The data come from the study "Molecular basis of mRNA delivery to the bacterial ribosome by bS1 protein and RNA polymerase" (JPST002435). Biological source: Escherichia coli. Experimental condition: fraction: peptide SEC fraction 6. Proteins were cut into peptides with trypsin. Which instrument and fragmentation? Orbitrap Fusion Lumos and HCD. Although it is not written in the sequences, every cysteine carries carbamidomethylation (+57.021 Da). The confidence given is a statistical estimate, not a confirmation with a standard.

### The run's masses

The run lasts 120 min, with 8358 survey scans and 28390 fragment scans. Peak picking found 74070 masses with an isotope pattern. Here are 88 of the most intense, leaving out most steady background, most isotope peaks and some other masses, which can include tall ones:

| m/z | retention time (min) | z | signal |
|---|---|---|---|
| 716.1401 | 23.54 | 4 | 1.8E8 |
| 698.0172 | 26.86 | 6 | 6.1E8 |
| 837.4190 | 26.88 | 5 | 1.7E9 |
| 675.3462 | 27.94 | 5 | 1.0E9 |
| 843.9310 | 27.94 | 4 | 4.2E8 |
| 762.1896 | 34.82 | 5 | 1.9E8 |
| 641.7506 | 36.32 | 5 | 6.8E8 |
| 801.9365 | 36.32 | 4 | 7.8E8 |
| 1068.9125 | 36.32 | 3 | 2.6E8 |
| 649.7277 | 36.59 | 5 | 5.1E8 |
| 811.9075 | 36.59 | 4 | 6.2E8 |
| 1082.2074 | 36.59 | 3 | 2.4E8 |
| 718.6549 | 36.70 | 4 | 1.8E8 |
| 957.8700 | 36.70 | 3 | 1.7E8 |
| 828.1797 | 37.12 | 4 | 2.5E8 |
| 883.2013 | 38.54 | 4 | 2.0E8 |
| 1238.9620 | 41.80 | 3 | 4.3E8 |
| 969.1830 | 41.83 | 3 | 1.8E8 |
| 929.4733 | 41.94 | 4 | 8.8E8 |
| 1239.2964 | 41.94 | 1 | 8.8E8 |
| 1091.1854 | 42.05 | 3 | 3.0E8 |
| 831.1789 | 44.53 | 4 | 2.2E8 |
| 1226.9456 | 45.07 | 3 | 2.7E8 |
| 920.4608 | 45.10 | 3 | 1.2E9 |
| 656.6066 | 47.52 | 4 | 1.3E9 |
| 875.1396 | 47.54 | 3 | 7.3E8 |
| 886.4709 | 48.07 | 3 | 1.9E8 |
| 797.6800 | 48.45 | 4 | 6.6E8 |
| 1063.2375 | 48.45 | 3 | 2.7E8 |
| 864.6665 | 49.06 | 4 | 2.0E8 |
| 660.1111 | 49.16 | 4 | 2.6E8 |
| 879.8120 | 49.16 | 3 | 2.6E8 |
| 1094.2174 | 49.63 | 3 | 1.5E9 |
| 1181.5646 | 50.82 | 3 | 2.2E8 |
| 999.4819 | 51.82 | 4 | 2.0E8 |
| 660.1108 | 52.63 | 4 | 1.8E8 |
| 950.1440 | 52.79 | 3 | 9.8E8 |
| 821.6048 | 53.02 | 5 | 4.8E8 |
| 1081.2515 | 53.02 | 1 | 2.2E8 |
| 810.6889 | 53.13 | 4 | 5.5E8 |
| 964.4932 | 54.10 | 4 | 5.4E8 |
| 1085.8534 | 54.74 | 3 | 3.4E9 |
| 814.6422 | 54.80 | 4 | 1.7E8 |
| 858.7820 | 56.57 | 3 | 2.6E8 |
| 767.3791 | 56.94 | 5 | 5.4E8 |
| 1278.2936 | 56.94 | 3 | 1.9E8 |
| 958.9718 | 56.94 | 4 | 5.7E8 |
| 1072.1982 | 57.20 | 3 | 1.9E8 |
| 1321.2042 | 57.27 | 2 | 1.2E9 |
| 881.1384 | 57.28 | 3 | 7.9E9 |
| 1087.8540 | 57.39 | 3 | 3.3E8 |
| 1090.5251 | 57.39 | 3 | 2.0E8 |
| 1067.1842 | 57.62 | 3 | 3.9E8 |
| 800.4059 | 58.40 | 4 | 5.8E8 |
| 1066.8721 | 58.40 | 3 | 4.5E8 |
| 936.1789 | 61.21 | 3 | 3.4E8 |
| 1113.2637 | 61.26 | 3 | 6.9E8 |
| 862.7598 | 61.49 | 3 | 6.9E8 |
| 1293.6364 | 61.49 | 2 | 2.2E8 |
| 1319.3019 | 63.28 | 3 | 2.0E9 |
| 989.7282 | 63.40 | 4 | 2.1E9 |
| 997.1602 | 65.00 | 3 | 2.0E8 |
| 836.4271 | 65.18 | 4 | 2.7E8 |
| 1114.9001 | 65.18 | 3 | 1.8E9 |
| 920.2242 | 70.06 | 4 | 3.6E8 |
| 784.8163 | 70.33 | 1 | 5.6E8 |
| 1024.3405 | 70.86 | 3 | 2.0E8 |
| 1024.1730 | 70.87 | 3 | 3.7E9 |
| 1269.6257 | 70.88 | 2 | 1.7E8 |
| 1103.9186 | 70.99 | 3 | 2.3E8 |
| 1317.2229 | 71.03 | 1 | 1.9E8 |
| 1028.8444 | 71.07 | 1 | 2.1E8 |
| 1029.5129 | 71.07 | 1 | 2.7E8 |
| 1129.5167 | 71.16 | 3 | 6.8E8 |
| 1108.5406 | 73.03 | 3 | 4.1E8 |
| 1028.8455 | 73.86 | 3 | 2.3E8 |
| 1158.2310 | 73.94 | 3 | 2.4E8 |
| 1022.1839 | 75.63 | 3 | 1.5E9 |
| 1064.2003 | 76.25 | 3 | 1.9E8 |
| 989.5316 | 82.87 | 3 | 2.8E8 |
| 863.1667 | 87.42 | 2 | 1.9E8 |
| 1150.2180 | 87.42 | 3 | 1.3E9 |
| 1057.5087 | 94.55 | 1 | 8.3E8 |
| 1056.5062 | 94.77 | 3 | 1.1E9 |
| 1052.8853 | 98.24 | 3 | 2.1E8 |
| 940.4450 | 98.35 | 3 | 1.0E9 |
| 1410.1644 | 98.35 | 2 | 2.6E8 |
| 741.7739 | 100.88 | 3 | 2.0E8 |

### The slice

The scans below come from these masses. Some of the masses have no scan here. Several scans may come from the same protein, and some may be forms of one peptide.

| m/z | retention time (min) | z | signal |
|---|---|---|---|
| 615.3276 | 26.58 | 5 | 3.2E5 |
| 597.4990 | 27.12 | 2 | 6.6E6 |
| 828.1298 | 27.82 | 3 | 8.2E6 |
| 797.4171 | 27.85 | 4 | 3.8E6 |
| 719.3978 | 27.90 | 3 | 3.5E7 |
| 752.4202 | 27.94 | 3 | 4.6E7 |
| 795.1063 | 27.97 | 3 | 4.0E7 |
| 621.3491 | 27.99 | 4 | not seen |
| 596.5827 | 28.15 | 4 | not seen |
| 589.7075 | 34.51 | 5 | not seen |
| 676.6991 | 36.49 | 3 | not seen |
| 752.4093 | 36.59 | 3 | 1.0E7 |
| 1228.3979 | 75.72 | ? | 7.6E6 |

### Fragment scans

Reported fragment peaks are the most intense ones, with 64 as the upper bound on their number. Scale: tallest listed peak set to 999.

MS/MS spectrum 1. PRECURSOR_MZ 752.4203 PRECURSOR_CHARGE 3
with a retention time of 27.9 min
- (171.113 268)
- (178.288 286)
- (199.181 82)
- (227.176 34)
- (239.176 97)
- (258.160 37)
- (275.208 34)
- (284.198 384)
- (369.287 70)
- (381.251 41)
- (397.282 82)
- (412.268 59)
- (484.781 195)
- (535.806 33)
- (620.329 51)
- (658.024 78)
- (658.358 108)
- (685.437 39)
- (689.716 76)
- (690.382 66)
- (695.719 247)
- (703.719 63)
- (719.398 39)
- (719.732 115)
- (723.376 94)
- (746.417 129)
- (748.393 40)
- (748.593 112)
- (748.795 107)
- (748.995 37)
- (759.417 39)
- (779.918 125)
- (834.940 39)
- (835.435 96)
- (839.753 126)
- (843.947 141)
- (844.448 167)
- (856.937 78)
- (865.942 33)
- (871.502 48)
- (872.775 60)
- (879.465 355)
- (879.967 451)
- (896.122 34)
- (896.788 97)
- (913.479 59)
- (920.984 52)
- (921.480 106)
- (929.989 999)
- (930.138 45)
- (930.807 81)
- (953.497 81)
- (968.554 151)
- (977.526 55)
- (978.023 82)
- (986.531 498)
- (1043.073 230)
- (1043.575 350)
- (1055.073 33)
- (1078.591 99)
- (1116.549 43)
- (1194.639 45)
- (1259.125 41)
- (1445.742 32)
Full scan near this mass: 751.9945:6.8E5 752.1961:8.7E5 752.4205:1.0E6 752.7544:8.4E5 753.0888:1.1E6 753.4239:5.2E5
Candidate peptides:
#1 VALLTAQINHLQGHFAEHKK - very high, 99%
Protein: Small ribosomal subunit protein uS15 (rpsO, Q8X9M2)
Labelled peaks: 171.11 -> b2; 199.18 -> internal-LL-28; 227.18 -> internal-LL; 275.21 -> y2; 284.20 -> b3; 369.29 -> a4; 397.28 -> b4; 412.27 -> y3; 658.02 -> y17^3; 658.36 -> y17^3 13C; 695.72 -> y18^3; 719.40 -> y19^3; 723.38 -> y12^2; 746.42 -> parent-18^3; 759.42 -> y6; 779.92 -> y13^2; 834.94 -> y14-18^2; 835.44 -> y14-17^2; 843.95 -> y14^2; 844.45 -> y14^2 13C; 879.47 -> y15^2; 879.97 -> y15^2 13C; 920.98 -> y16-18^2; 921.48 -> y16-17^2; 929.99 -> y16^2; 953.50 -> y8; 977.53 -> y17-18^2; 978.02 -> y17-17^2; 986.53 -> y17^2; 1043.07 -> y18^2; 1043.58 -> y18^2 13C; 1055.07 -> b19^2; 1078.59 -> y19^2; 1194.64 -> y10; 1445.74 -> y12

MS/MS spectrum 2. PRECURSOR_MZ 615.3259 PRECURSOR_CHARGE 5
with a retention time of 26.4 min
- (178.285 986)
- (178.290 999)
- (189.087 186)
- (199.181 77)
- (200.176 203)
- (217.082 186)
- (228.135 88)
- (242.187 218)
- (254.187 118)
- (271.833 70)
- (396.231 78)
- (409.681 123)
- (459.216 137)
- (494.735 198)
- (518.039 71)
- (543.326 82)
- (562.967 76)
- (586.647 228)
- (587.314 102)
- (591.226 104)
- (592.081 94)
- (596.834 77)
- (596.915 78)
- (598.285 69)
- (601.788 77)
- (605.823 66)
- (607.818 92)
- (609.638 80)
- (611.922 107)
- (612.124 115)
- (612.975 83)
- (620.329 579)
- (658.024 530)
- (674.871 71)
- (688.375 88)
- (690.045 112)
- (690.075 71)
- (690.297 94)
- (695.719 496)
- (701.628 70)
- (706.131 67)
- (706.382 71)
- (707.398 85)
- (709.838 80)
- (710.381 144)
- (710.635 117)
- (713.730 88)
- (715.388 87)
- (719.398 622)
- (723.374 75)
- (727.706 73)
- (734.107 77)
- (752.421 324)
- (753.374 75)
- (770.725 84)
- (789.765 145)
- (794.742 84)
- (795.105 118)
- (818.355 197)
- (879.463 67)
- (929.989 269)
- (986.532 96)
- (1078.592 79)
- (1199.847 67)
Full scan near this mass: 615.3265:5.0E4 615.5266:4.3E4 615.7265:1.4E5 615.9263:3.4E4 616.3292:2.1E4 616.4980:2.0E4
Compared with scan 1, the neutral mass is about 817.35 Da heavier. Recurring here: scan 1's y12^2, y15^2, y16^2, y17^2, y17^3, y18^3, y19^2 and y19^3.
Candidate peptides:
#1 DTGSTEVQVALLTAQINHLQGHFAEHKK - high, 90%
Protein: Small ribosomal subunit protein uS15 (rpsO, Q8X9M2)
Labelled peaks: 189.09 -> a2; 217.08 -> b2; 228.14 -> internal-VQ; 562.97 -> y14^3; 586.65 -> y15^3; 591.23 -> b6; 611.92 -> parent-17^5; 612.12 -> parent-17^5 13C; 620.33 -> y16^3; 658.02 -> y17^3; 690.30 -> b7; 695.72 -> y18^3; 719.40 -> y19^3; 723.37 -> y12^2; 752.42 -> y20^3; 795.11 -> y21^3; 818.36 -> b8; 879.46 -> y15^2; 929.99 -> y16^2; 986.53 -> y17^2; 1078.59 -> y19^2

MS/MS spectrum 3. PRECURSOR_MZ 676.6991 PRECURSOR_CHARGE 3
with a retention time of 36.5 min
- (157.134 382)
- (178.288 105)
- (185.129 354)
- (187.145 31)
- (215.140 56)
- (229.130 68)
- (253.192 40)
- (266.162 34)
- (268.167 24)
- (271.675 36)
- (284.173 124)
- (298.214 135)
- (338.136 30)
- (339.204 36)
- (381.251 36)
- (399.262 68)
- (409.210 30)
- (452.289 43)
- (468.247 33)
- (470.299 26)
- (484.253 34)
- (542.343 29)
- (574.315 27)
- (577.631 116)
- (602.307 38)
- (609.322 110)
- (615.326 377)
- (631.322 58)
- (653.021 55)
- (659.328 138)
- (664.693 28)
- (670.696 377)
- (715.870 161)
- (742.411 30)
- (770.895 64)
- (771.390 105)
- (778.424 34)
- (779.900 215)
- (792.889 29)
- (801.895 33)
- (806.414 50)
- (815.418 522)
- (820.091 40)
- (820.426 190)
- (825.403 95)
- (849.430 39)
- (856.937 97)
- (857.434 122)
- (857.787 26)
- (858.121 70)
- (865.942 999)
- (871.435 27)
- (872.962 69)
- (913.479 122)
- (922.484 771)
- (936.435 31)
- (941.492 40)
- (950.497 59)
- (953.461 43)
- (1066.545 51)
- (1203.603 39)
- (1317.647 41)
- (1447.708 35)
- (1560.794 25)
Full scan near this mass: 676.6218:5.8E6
Candidate peptides:
#1 ALLTAQINHLQGHFAEHK - very high, 99%
Protein: Small ribosomal subunit protein uS15 (rpsO, Q8X9M2)
Labelled peaks: 157.13 -> a2; 185.13 -> b2; 187.15 -> internal-LT-28; 215.14 -> internal-LT; 266.16 -> y2-18; 284.17 -> y2; 298.21 -> b3; 381.25 -> b4-18; 399.26 -> b4; 452.29 -> b5-18; 470.30 -> b5; 484.25 -> y4; 577.63 -> y15^3; 602.31 -> y10^2; 615.33 -> y16^3; 631.32 -> y5; 653.02 -> y17^3; 659.33 -> y11^2; 670.70 -> parent-18^3; 715.87 -> y12^2; 770.90 -> y13-18^2; 771.39 -> y13-17^2; 779.90 -> y13^2; 806.41 -> y14-18^2; 815.42 -> y14^2; 825.40 -> y7; 856.94 -> y15-18^2; 857.43 -> y15-17^2; 865.94 -> y15^2; 872.96 -> b16^2; 913.48 -> y16-18^2; 922.48 -> y16^2; 936.44 -> y8-17; 941.49 -> b17^2; 953.46 -> y8; 1066.55 -> y9; 1203.60 -> y10; 1317.65 -> y11

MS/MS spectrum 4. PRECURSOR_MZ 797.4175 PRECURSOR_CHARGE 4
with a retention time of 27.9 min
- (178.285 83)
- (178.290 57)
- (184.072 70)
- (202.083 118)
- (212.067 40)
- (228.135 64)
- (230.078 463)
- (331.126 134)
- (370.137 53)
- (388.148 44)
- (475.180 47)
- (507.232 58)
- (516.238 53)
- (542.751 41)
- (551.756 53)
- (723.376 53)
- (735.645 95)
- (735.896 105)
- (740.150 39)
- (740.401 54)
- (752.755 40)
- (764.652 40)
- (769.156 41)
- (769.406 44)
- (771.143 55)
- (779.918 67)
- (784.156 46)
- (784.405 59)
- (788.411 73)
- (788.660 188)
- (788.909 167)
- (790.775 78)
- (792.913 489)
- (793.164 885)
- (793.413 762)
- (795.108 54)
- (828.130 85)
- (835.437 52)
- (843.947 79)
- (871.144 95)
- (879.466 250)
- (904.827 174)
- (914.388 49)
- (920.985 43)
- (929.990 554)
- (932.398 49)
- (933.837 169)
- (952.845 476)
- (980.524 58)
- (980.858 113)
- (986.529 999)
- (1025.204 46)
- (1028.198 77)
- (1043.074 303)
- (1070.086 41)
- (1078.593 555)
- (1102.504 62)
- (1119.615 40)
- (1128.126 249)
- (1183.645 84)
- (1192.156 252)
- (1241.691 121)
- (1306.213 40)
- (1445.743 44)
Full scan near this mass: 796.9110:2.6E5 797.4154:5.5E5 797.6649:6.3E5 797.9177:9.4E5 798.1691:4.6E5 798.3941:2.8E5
Compared with scan 2, the neutral mass is about 114.05 Da heavier. The peaks in common include scan 2's y12^2, y15^2, y16^2, y17^2, y19^2 and y21^3. Shifted by that mass: scan 2's b2 to 331.13 (b3 here), b8 to 932.40 (b9 here).
Candidate peptides:
#1 NDTGSTEVQVALLTAQINHLQGHFAEHKK - very high, 99%
Protein: Small ribosomal subunit protein uS15 (rpsO, Q8X9M2)
Labelled peaks: 202.08 -> a2; 212.07 -> b2-18; 228.14 -> internal-VQ; 230.08 -> b2; 331.13 -> b3; 370.14 -> b4-18; 388.15 -> b4; 475.18 -> b5; 723.38 -> y12^2; 740.15 -> y27^4; 740.40 -> y27^4 13C; 779.92 -> y13^2; 792.91 -> parent-18^4; 793.16 -> parent-17^4; 793.41 -> parent-17^4 13C; 795.11 -> y21^3; 828.13 -> y22^3; 835.44 -> y14-17^2; 843.95 -> y14^2; 871.14 -> y23^3; 879.47 -> y15^2; 904.83 -> y24^3; 914.39 -> b9-18; 920.99 -> y16-18^2; 929.99 -> y16^2; 932.40 -> b9; 933.84 -> y25^3; 952.85 -> y26^3; 986.53 -> y17^2; 1043.07 -> y18^2; 1070.09 -> y19-17^2; 1078.59 -> y19^2; 1102.50 -> b11; 1119.62 -> y20-17^2; 1128.13 -> y20^2; 1183.65 -> y21-17^2; 1192.16 -> y21^2; 1241.69 -> y22^2; 1306.21 -> y23^2; 1445.74 -> y12

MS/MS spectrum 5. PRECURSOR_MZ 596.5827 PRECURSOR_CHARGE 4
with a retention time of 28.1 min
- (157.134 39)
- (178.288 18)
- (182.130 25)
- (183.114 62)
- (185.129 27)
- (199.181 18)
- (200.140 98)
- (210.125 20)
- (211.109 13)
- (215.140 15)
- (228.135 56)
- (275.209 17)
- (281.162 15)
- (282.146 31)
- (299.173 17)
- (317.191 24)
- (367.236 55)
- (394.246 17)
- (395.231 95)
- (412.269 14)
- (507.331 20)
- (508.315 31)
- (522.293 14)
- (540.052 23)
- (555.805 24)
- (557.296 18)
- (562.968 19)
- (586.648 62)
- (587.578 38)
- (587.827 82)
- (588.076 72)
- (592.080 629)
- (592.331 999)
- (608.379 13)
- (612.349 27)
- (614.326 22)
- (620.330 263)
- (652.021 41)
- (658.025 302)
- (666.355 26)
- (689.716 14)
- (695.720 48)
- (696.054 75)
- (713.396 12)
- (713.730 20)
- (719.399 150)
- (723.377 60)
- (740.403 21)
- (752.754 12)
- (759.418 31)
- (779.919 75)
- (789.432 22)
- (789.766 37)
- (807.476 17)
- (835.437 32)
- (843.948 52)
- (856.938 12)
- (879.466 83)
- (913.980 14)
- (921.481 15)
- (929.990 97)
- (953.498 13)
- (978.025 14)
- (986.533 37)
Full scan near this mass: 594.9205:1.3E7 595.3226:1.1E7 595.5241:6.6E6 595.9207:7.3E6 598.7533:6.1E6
Compared with scan 1, the neutral mass is about 128.06 Da heavier. Shared peaks include that scan's y8, y12^2, y13^2, y14^2, y15^2, y16^2, y18^3 and y19^3. Shifted by that mass: that scan's b2 to 299.17 (b3 here).
Candidate peptides:
#1 QVALLTAQINHLQGHFAEHKK - very high, 99%
Protein: Small ribosomal subunit protein uS15 (rpsO, Q8X9M2)
Labelled peaks: 157.13 -> internal-AL-28; 185.13 -> internal-AL; 200.14 -> a2; 210.13 -> b2-18; 211.11 -> b2-17; 215.14 -> internal-LT; 228.14 -> b2; 275.21 -> y2; 281.16 -> b3-18; 282.15 -> b3-17; 299.17 -> b3; 394.25 -> b4-18; 395.23 -> b4-17; 412.27 -> y3; 507.33 -> b5-18; 508.32 -> b5-17; 562.97 -> y14^3; 586.65 -> y15^3; 592.08 -> parent-18^4; 592.33 -> parent-17^4; 608.38 -> b6-18; 612.35 -> y5; 620.33 -> y16^3; 658.03 -> b18^3; 666.36 -> y11^2; 695.72 -> y18^3; 696.05 -> y18^3 13C; 719.40 -> y19^3; 723.38 -> y12^2; 759.42 -> y6; 779.92 -> y13^2; 807.48 -> b8-18; 835.44 -> y14-17^2; 843.95 -> y14^2; 879.47 -> y15^2; 921.48 -> y16-17^2; 929.99 -> y16^2; 953.50 -> y8; 986.53 -> b18^2

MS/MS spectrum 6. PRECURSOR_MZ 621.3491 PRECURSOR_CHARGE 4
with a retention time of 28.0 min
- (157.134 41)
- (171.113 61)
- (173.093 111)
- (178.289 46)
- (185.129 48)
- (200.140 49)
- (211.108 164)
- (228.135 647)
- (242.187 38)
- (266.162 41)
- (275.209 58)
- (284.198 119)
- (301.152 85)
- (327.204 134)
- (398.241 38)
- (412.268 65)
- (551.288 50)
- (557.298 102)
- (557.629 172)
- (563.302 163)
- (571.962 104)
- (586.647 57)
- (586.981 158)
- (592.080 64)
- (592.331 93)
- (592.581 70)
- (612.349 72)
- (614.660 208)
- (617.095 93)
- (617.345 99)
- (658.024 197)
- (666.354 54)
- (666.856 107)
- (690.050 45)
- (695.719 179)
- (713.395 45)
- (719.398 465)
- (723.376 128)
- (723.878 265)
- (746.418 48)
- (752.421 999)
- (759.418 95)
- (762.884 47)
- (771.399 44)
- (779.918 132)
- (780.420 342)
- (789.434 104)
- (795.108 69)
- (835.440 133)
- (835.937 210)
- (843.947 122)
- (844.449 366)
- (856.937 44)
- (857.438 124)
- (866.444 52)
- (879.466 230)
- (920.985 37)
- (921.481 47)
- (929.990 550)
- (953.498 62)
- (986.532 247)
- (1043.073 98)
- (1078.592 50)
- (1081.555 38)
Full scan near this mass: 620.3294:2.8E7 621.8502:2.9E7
Against scan 5, the neutral mass is about 99.07 Da heavier. The peaks in common include scan 5's y12^2, y13^2, y14^2, y15^2, y15^3, y16^2, y18^3 and y19^3. Shifted by that mass: scan 5's b2 to 327.20 (b3 here), b3 to 398.24 (b4 here).
Candidate peptides:
#1 VQVALLTAQINHLQGHFAEHKK - very high, 99%
Protein: Small ribosomal subunit protein uS15 (rpsO, Q8X9M2)
Labelled peaks: 157.13 -> internal-AL-28; 171.11 -> internal-VA; 173.09 -> internal-TA; 185.13 -> internal-AL; 200.14 -> a2; 211.11 -> b2-17; 228.14 -> b2; 266.16 -> internal-HK; 275.21 -> y2; 284.20 -> internal-VAL; 301.15 -> internal-TAQ; 327.20 -> b3; 398.24 -> b4; 412.27 -> y3; 586.65 -> y15^3; 612.35 -> y5; 617.10 -> parent-17^4; 617.35 -> parent-17^4 13C; 658.02 -> y17^3; 666.35 -> y11^2; 695.72 -> y18^3; 719.40 -> y19^3; 723.38 -> y12^2; 752.42 -> y20^3; 759.42 -> y6; 771.40 -> y13-17^2; 779.92 -> y13^2; 795.11 -> y21^3; 835.44 -> y14-17^2; 835.94 -> y14-17^2 13C; 843.95 -> y14^2; 879.47 -> y15^2; 920.99 -> y16-18^2; 921.48 -> y16-17^2; 929.99 -> y16^2; 953.50 -> y8; 986.53 -> y17^2; 1043.07 -> y18^2; 1078.59 -> y19^2; 1081.56 -> y9

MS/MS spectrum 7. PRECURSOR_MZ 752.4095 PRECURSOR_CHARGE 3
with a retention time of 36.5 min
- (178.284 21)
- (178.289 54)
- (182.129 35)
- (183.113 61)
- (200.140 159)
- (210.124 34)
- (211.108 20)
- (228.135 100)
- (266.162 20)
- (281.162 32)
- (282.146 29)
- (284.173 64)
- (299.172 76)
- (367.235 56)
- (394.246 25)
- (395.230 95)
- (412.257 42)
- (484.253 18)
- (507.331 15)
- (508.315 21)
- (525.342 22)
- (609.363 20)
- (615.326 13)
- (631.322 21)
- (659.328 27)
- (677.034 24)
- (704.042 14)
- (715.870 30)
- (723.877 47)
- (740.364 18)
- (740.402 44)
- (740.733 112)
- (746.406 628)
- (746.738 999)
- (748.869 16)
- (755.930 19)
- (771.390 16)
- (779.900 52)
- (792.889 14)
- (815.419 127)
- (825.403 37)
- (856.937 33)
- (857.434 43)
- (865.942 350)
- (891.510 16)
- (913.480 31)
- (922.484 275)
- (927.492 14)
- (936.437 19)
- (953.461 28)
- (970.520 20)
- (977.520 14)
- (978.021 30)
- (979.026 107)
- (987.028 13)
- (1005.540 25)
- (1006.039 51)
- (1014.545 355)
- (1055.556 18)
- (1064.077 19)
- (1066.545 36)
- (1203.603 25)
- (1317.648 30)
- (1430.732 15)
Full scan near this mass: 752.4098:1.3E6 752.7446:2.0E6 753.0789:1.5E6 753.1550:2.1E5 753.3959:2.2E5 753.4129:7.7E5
Compared with scan 5, this peptide measures about 128.10 Da lighter. Recurring here: that scan's b2 and b3. Shifted by that mass, divided by the ion's charge: scan 5's y3 to 284.17 (y2 here), y5 to 484.25 (y4 here), y6 to 631.32 (y5 here), y8 to 825.40 (y7 here), y12^2 to 659.33 (y11^2 here).
Candidate peptides:
#1 QVALLTAQINHLQGHFAEHK - very high, 99%
Protein: Small ribosomal subunit protein uS15 (rpsO, Q8X9M2)
Labelled peaks: 200.14 -> a2; 210.12 -> b2-18; 211.11 -> b2-17; 228.14 -> b2; 266.16 -> y2-18; 281.16 -> b3-18; 282.15 -> b3-17; 284.17 -> y2; 299.17 -> b3; 394.25 -> b4-18; 395.23 -> b4-17; 412.26 -> b4; 484.25 -> y4; 507.33 -> b5-18; 508.32 -> b5-17; 525.34 -> b5; 609.36 -> b6-17; 631.32 -> y5; 659.33 -> y11^2; 715.87 -> y12^2; 746.41 -> parent-18^3; 746.74 -> parent-17^3; 771.39 -> y13-17^2; 779.90 -> y13^2; 815.42 -> y14^2; 825.40 -> y7; 856.94 -> y15-18^2; 857.43 -> y15-17^2; 865.94 -> y15^2; 922.48 -> y16^2; 936.44 -> y8-17; 953.46 -> y8; 970.52 -> y17-17^2; 977.52 -> b18-18^2; 978.02 -> b18-17^2; 979.03 -> y17^2; 1005.54 -> y18-18^2; 1006.04 -> y18-17^2; 1014.55 -> y18^2; 1064.08 -> y19^2; 1066.55 -> y9; 1203.60 -> y10; 1317.65 -> y11; 1430.73 -> y12

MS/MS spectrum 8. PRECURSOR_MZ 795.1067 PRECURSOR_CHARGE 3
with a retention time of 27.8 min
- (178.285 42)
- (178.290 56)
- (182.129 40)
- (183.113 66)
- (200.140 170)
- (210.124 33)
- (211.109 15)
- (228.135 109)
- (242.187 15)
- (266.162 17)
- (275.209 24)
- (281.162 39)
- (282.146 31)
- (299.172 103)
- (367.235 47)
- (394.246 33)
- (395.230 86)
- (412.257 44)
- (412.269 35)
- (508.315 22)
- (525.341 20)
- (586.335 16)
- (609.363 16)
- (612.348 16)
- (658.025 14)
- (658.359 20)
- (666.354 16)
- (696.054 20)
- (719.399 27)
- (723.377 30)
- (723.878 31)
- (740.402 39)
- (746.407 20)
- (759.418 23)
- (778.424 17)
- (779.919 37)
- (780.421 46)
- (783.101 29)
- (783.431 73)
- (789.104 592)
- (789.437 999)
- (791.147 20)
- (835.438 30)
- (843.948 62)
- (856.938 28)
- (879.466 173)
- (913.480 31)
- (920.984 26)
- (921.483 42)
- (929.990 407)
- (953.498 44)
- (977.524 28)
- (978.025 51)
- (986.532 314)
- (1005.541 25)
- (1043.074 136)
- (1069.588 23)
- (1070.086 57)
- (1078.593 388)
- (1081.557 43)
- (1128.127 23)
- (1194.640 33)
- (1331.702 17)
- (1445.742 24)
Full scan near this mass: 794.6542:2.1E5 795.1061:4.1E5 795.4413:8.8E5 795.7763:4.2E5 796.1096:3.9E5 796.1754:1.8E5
Same neutral mass as scan 5, in a different charge state and at about the same time. Shared peaks include that scan's y8, y11^2, y12^2, y13^2, y14^2, y15^2, y16^2 and y19^3.
Candidate peptides:
#1 QVALLTAQINHLQGHFAEHKK - very high, 99%
Protein: Small ribosomal subunit protein uS15 (rpsO, Q8X9M2)
Labelled peaks: 200.14 -> a2; 210.12 -> b2-18; 211.11 -> b2-17; 228.14 -> b2; 266.16 -> internal-HK; 275.21 -> y2; 281.16 -> b3-18; 282.15 -> b3-17; 299.17 -> b3; 394.25 -> b4-18; 395.23 -> b4-17; 412.26 -> b4; 412.27 -> y3; 508.32 -> b5-17; 525.34 -> b5; 586.34 -> b11-18^2; 609.36 -> b6-17; 612.35 -> y5; 666.35 -> y11^2; 719.40 -> y19^3; 723.38 -> y12^2; 723.88 -> y12^2 13C; 759.42 -> y6; 779.92 -> y13^2; 780.42 -> y13^2 13C; 789.10 -> parent-18^3; 789.44 -> parent-17^3; 835.44 -> y14-17^2; 843.95 -> y14^2; 879.47 -> y15^2; 920.98 -> y16-18^2; 921.48 -> y16-17^2; 929.99 -> y16^2; 953.50 -> y8; 977.52 -> b18-18^2; 978.03 -> b18-18^2 13C; 986.53 -> b18^2; 1043.07 -> y18^2; 1069.59 -> y19-18^2; 1070.09 -> y19-17^2; 1078.59 -> y19^2; 1081.56 -> y9; 1128.13 -> y20^2; 1194.64 -> y10; 1331.70 -> y11; 1445.74 -> y12

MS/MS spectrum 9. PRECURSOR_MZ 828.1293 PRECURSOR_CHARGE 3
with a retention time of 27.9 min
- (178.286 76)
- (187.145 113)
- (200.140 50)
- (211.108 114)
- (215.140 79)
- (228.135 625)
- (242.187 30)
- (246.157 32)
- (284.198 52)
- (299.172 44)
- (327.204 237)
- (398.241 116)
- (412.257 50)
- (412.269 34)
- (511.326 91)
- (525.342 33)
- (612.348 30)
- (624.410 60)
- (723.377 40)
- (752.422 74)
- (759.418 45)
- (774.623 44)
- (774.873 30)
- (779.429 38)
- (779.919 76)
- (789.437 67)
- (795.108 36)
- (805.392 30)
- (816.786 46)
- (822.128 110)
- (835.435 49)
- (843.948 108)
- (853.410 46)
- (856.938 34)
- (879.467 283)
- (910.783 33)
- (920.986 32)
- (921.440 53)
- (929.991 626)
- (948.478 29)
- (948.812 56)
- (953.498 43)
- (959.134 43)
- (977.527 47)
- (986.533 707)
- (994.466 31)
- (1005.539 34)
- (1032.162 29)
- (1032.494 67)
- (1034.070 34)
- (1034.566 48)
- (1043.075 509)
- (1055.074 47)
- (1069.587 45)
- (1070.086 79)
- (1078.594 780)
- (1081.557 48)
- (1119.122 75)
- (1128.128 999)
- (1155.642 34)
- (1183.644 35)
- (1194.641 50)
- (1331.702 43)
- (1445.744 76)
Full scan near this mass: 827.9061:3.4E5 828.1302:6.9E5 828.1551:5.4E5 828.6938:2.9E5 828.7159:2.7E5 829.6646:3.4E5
Same neutral mass as scan 6, in a different charge state and at about the same time. Recurring here: that scan's y14^2, y15^2, y16^2, y17^2, y18^2, y19^2, y20^3 and y21^3.
Candidate peptides:
#1 VQVALLTAQINHLQGHFAEHKK - very high, 99%
Protein: Small ribosomal subunit protein uS15 (rpsO, Q8X9M2)
Labelled peaks: 187.15 -> internal-LT-28; 200.14 -> a2; 211.11 -> b2-17; 215.14 -> internal-LT; 228.14 -> b2; 284.20 -> internal-VAL; 299.17 -> internal-QVA; 327.20 -> b3; 398.24 -> b4; 412.26 -> internal-QVAL; 412.27 -> y3; 511.33 -> b5; 612.35 -> y5; 624.41 -> b6; 723.38 -> y12^2; 752.42 -> y20^3; 759.42 -> y6; 779.92 -> y13^2; 795.11 -> y21^3; 822.13 -> parent-18^3; 835.44 -> y14-17^2; 843.95 -> y14^2; 879.47 -> y15^2; 920.99 -> y16-18^2; 929.99 -> y16^2; 953.50 -> y8; 977.53 -> y17-18^2; 986.53 -> y17^2; 1034.07 -> y18-18^2; 1034.57 -> y18-17^2; 1043.08 -> y18^2; 1069.59 -> y19-18^2; 1070.09 -> y19-17^2; 1078.59 -> y19^2; 1081.56 -> y9; 1119.12 -> y20-18^2; 1128.13 -> y20^2; 1183.64 -> y21-17^2; 1194.64 -> y10; 1331.70 -> y11; 1445.74 -> y12

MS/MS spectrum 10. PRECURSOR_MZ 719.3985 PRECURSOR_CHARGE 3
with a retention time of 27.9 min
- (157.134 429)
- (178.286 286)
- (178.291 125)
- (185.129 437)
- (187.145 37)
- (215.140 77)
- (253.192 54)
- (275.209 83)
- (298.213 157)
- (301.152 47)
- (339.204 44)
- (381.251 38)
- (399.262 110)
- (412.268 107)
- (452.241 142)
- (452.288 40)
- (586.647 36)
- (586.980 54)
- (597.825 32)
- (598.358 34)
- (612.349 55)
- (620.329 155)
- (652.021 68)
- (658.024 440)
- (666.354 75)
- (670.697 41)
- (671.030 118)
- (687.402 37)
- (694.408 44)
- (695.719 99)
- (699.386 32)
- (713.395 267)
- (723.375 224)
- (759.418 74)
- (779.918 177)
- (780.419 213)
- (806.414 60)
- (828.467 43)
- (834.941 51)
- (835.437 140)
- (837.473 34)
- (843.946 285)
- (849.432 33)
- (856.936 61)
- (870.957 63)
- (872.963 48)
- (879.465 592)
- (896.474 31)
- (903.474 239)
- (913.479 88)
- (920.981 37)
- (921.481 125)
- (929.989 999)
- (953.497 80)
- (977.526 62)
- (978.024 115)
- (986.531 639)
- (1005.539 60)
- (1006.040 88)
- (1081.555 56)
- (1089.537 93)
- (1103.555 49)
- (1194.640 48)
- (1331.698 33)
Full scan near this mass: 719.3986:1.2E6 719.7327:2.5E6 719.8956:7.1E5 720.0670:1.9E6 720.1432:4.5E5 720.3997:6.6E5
Against scan 1, this peptide measures about 99.07 Da lighter. Shared peaks include scan 1's y12^2, y13^2, y14^2, y15^2, y16^2, y17^2, y17^3 and y18^3. Shifted by that mass, divided by the ion's charge: that scan's b3 to 185.13 (b2 here), b4 to 298.21 (b3 here), b19^2 to 1005.54 (b18^2 here).
Candidate peptides:
#1 ALLTAQINHLQGHFAEHKK - very high, 99%
Protein: Small ribosomal subunit protein uS15 (rpsO, Q8X9M2)
Labelled peaks: 157.13 -> a2; 185.13 -> b2; 187.15 -> internal-LT-28; 215.14 -> internal-LT; 275.21 -> y2; 298.21 -> b3; 301.15 -> internal-TAQ; 381.25 -> b4-18; 399.26 -> b4; 412.27 -> y3; 452.29 -> b5-18; 597.83 -> y10^2; 598.36 -> b6; 612.35 -> y5; 620.33 -> y16^3; 658.02 -> y17^3; 666.35 -> y11^2; 694.41 -> b7-17; 695.72 -> y18^3; 699.39 -> b13^2; 713.40 -> parent-18^3; 723.38 -> y12^2; 759.42 -> y6; 779.92 -> y13^2; 780.42 -> y13^2 13C; 834.94 -> y14-18^2; 835.44 -> y14-17^2; 843.95 -> y14^2; 870.96 -> y15-17^2; 872.96 -> b16^2; 879.47 -> y15^2; 896.47 -> y7; 920.98 -> y16-18^2; 921.48 -> y16-17^2; 929.99 -> y16^2; 953.50 -> y8; 977.53 -> y17-18^2; 978.02 -> y17-17^2; 986.53 -> y17^2; 1005.54 -> b18^2; 1006.04 -> b18^2 13C; 1081.56 -> y9; 1194.64 -> y10; 1331.70 -> y11

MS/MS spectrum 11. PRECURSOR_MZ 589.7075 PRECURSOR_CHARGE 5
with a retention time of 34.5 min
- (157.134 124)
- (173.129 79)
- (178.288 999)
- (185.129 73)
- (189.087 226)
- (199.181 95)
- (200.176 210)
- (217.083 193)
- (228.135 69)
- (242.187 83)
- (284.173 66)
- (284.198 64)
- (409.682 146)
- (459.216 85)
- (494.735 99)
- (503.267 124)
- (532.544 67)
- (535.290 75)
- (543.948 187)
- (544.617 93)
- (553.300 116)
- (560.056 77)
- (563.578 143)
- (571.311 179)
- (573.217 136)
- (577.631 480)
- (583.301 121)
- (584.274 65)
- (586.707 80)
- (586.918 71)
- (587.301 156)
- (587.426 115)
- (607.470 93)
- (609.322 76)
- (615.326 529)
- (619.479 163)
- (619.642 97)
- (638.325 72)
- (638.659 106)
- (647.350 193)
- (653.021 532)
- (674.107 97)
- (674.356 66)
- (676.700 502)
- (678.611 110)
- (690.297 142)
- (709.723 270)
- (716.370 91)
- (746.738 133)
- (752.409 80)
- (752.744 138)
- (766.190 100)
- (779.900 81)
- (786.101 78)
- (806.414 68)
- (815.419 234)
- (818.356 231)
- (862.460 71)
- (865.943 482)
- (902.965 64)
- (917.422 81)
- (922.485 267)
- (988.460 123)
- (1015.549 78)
Relative to scan 2, the neutral mass is about 128.09 Da lighter. The peaks in common include scan 2's b2, b7 and b8. Shifted by that mass, divided by the ion's charge: that scan's y15^2 to 815.42 (y14^2 here), y15^3 to 543.95 (y14^3 here), y16^2 to 865.94 (y15^2 here), y16^3 to 577.63 (y15^3 here), y17^2 to 922.49 (y16^2 here).
Candidate peptides:
#1 DTGSTEVQVALLTAQINHLQGHFAEHK - high, 90%
Protein: Small ribosomal subunit protein uS15 (rpsO, Q8X9M2)
Labelled peaks: 157.13 -> internal-AL-28; 185.13 -> internal-AL; 189.09 -> a2; 217.08 -> b2; 228.14 -> internal-VQ; 284.17 -> y2; 284.20 -> internal-VAL; 543.95 -> y14^3; 573.22 -> b6-18; 577.63 -> y15^3; 615.33 -> y16^3; 653.02 -> y17^3; 676.70 -> y18^3; 690.30 -> b7; 709.72 -> y19^3; 752.41 -> y20^3; 752.74 -> y20^3 13C; 779.90 -> y13^2; 806.41 -> y14-18^2; 815.42 -> y14^2; 818.36 -> b8; 865.94 -> y15^2; 917.42 -> b9; 922.49 -> y16^2; 988.46 -> b10

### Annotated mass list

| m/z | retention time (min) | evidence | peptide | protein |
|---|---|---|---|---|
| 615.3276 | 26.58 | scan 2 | DTGSTEVQVALLTAQINHLQGHFAEHKK | rpsO |
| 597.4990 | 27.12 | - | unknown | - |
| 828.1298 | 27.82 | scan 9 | VQVALLTAQINHLQGHFAEHKK | rpsO |
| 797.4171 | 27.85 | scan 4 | NDTGSTEVQVALLTAQINHLQGHFAEHKK | rpsO |
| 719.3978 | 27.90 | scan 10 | ALLTAQINHLQGHFAEHKK | rpsO |
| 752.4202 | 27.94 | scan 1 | VALLTAQINHLQGHFAEHKK | rpsO |
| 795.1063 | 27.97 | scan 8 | QVALLTAQINHLQGHFAEHKK | rpsO |
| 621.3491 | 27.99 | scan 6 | VQVALLTAQINHLQGHFAEHKK | rpsO |
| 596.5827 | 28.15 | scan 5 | QVALLTAQINHLQGHFAEHKK | rpsO |
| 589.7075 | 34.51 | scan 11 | DTGSTEVQVALLTAQINHLQGHFAEHK | rpsO |
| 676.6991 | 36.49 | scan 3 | ALLTAQINHLQGHFAEHK | rpsO |
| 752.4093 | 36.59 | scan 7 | QVALLTAQINHLQGHFAEHK | rpsO |
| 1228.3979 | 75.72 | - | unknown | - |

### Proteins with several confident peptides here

- Scans 1, 2, 3, 4, 5, 6, 7, 8, 9, 10 and 11: 9 peptides of Small ribosomal subunit protein uS15 (rpsO, Q8X9M2). These scans cover residues 20-48 of its 89 residues.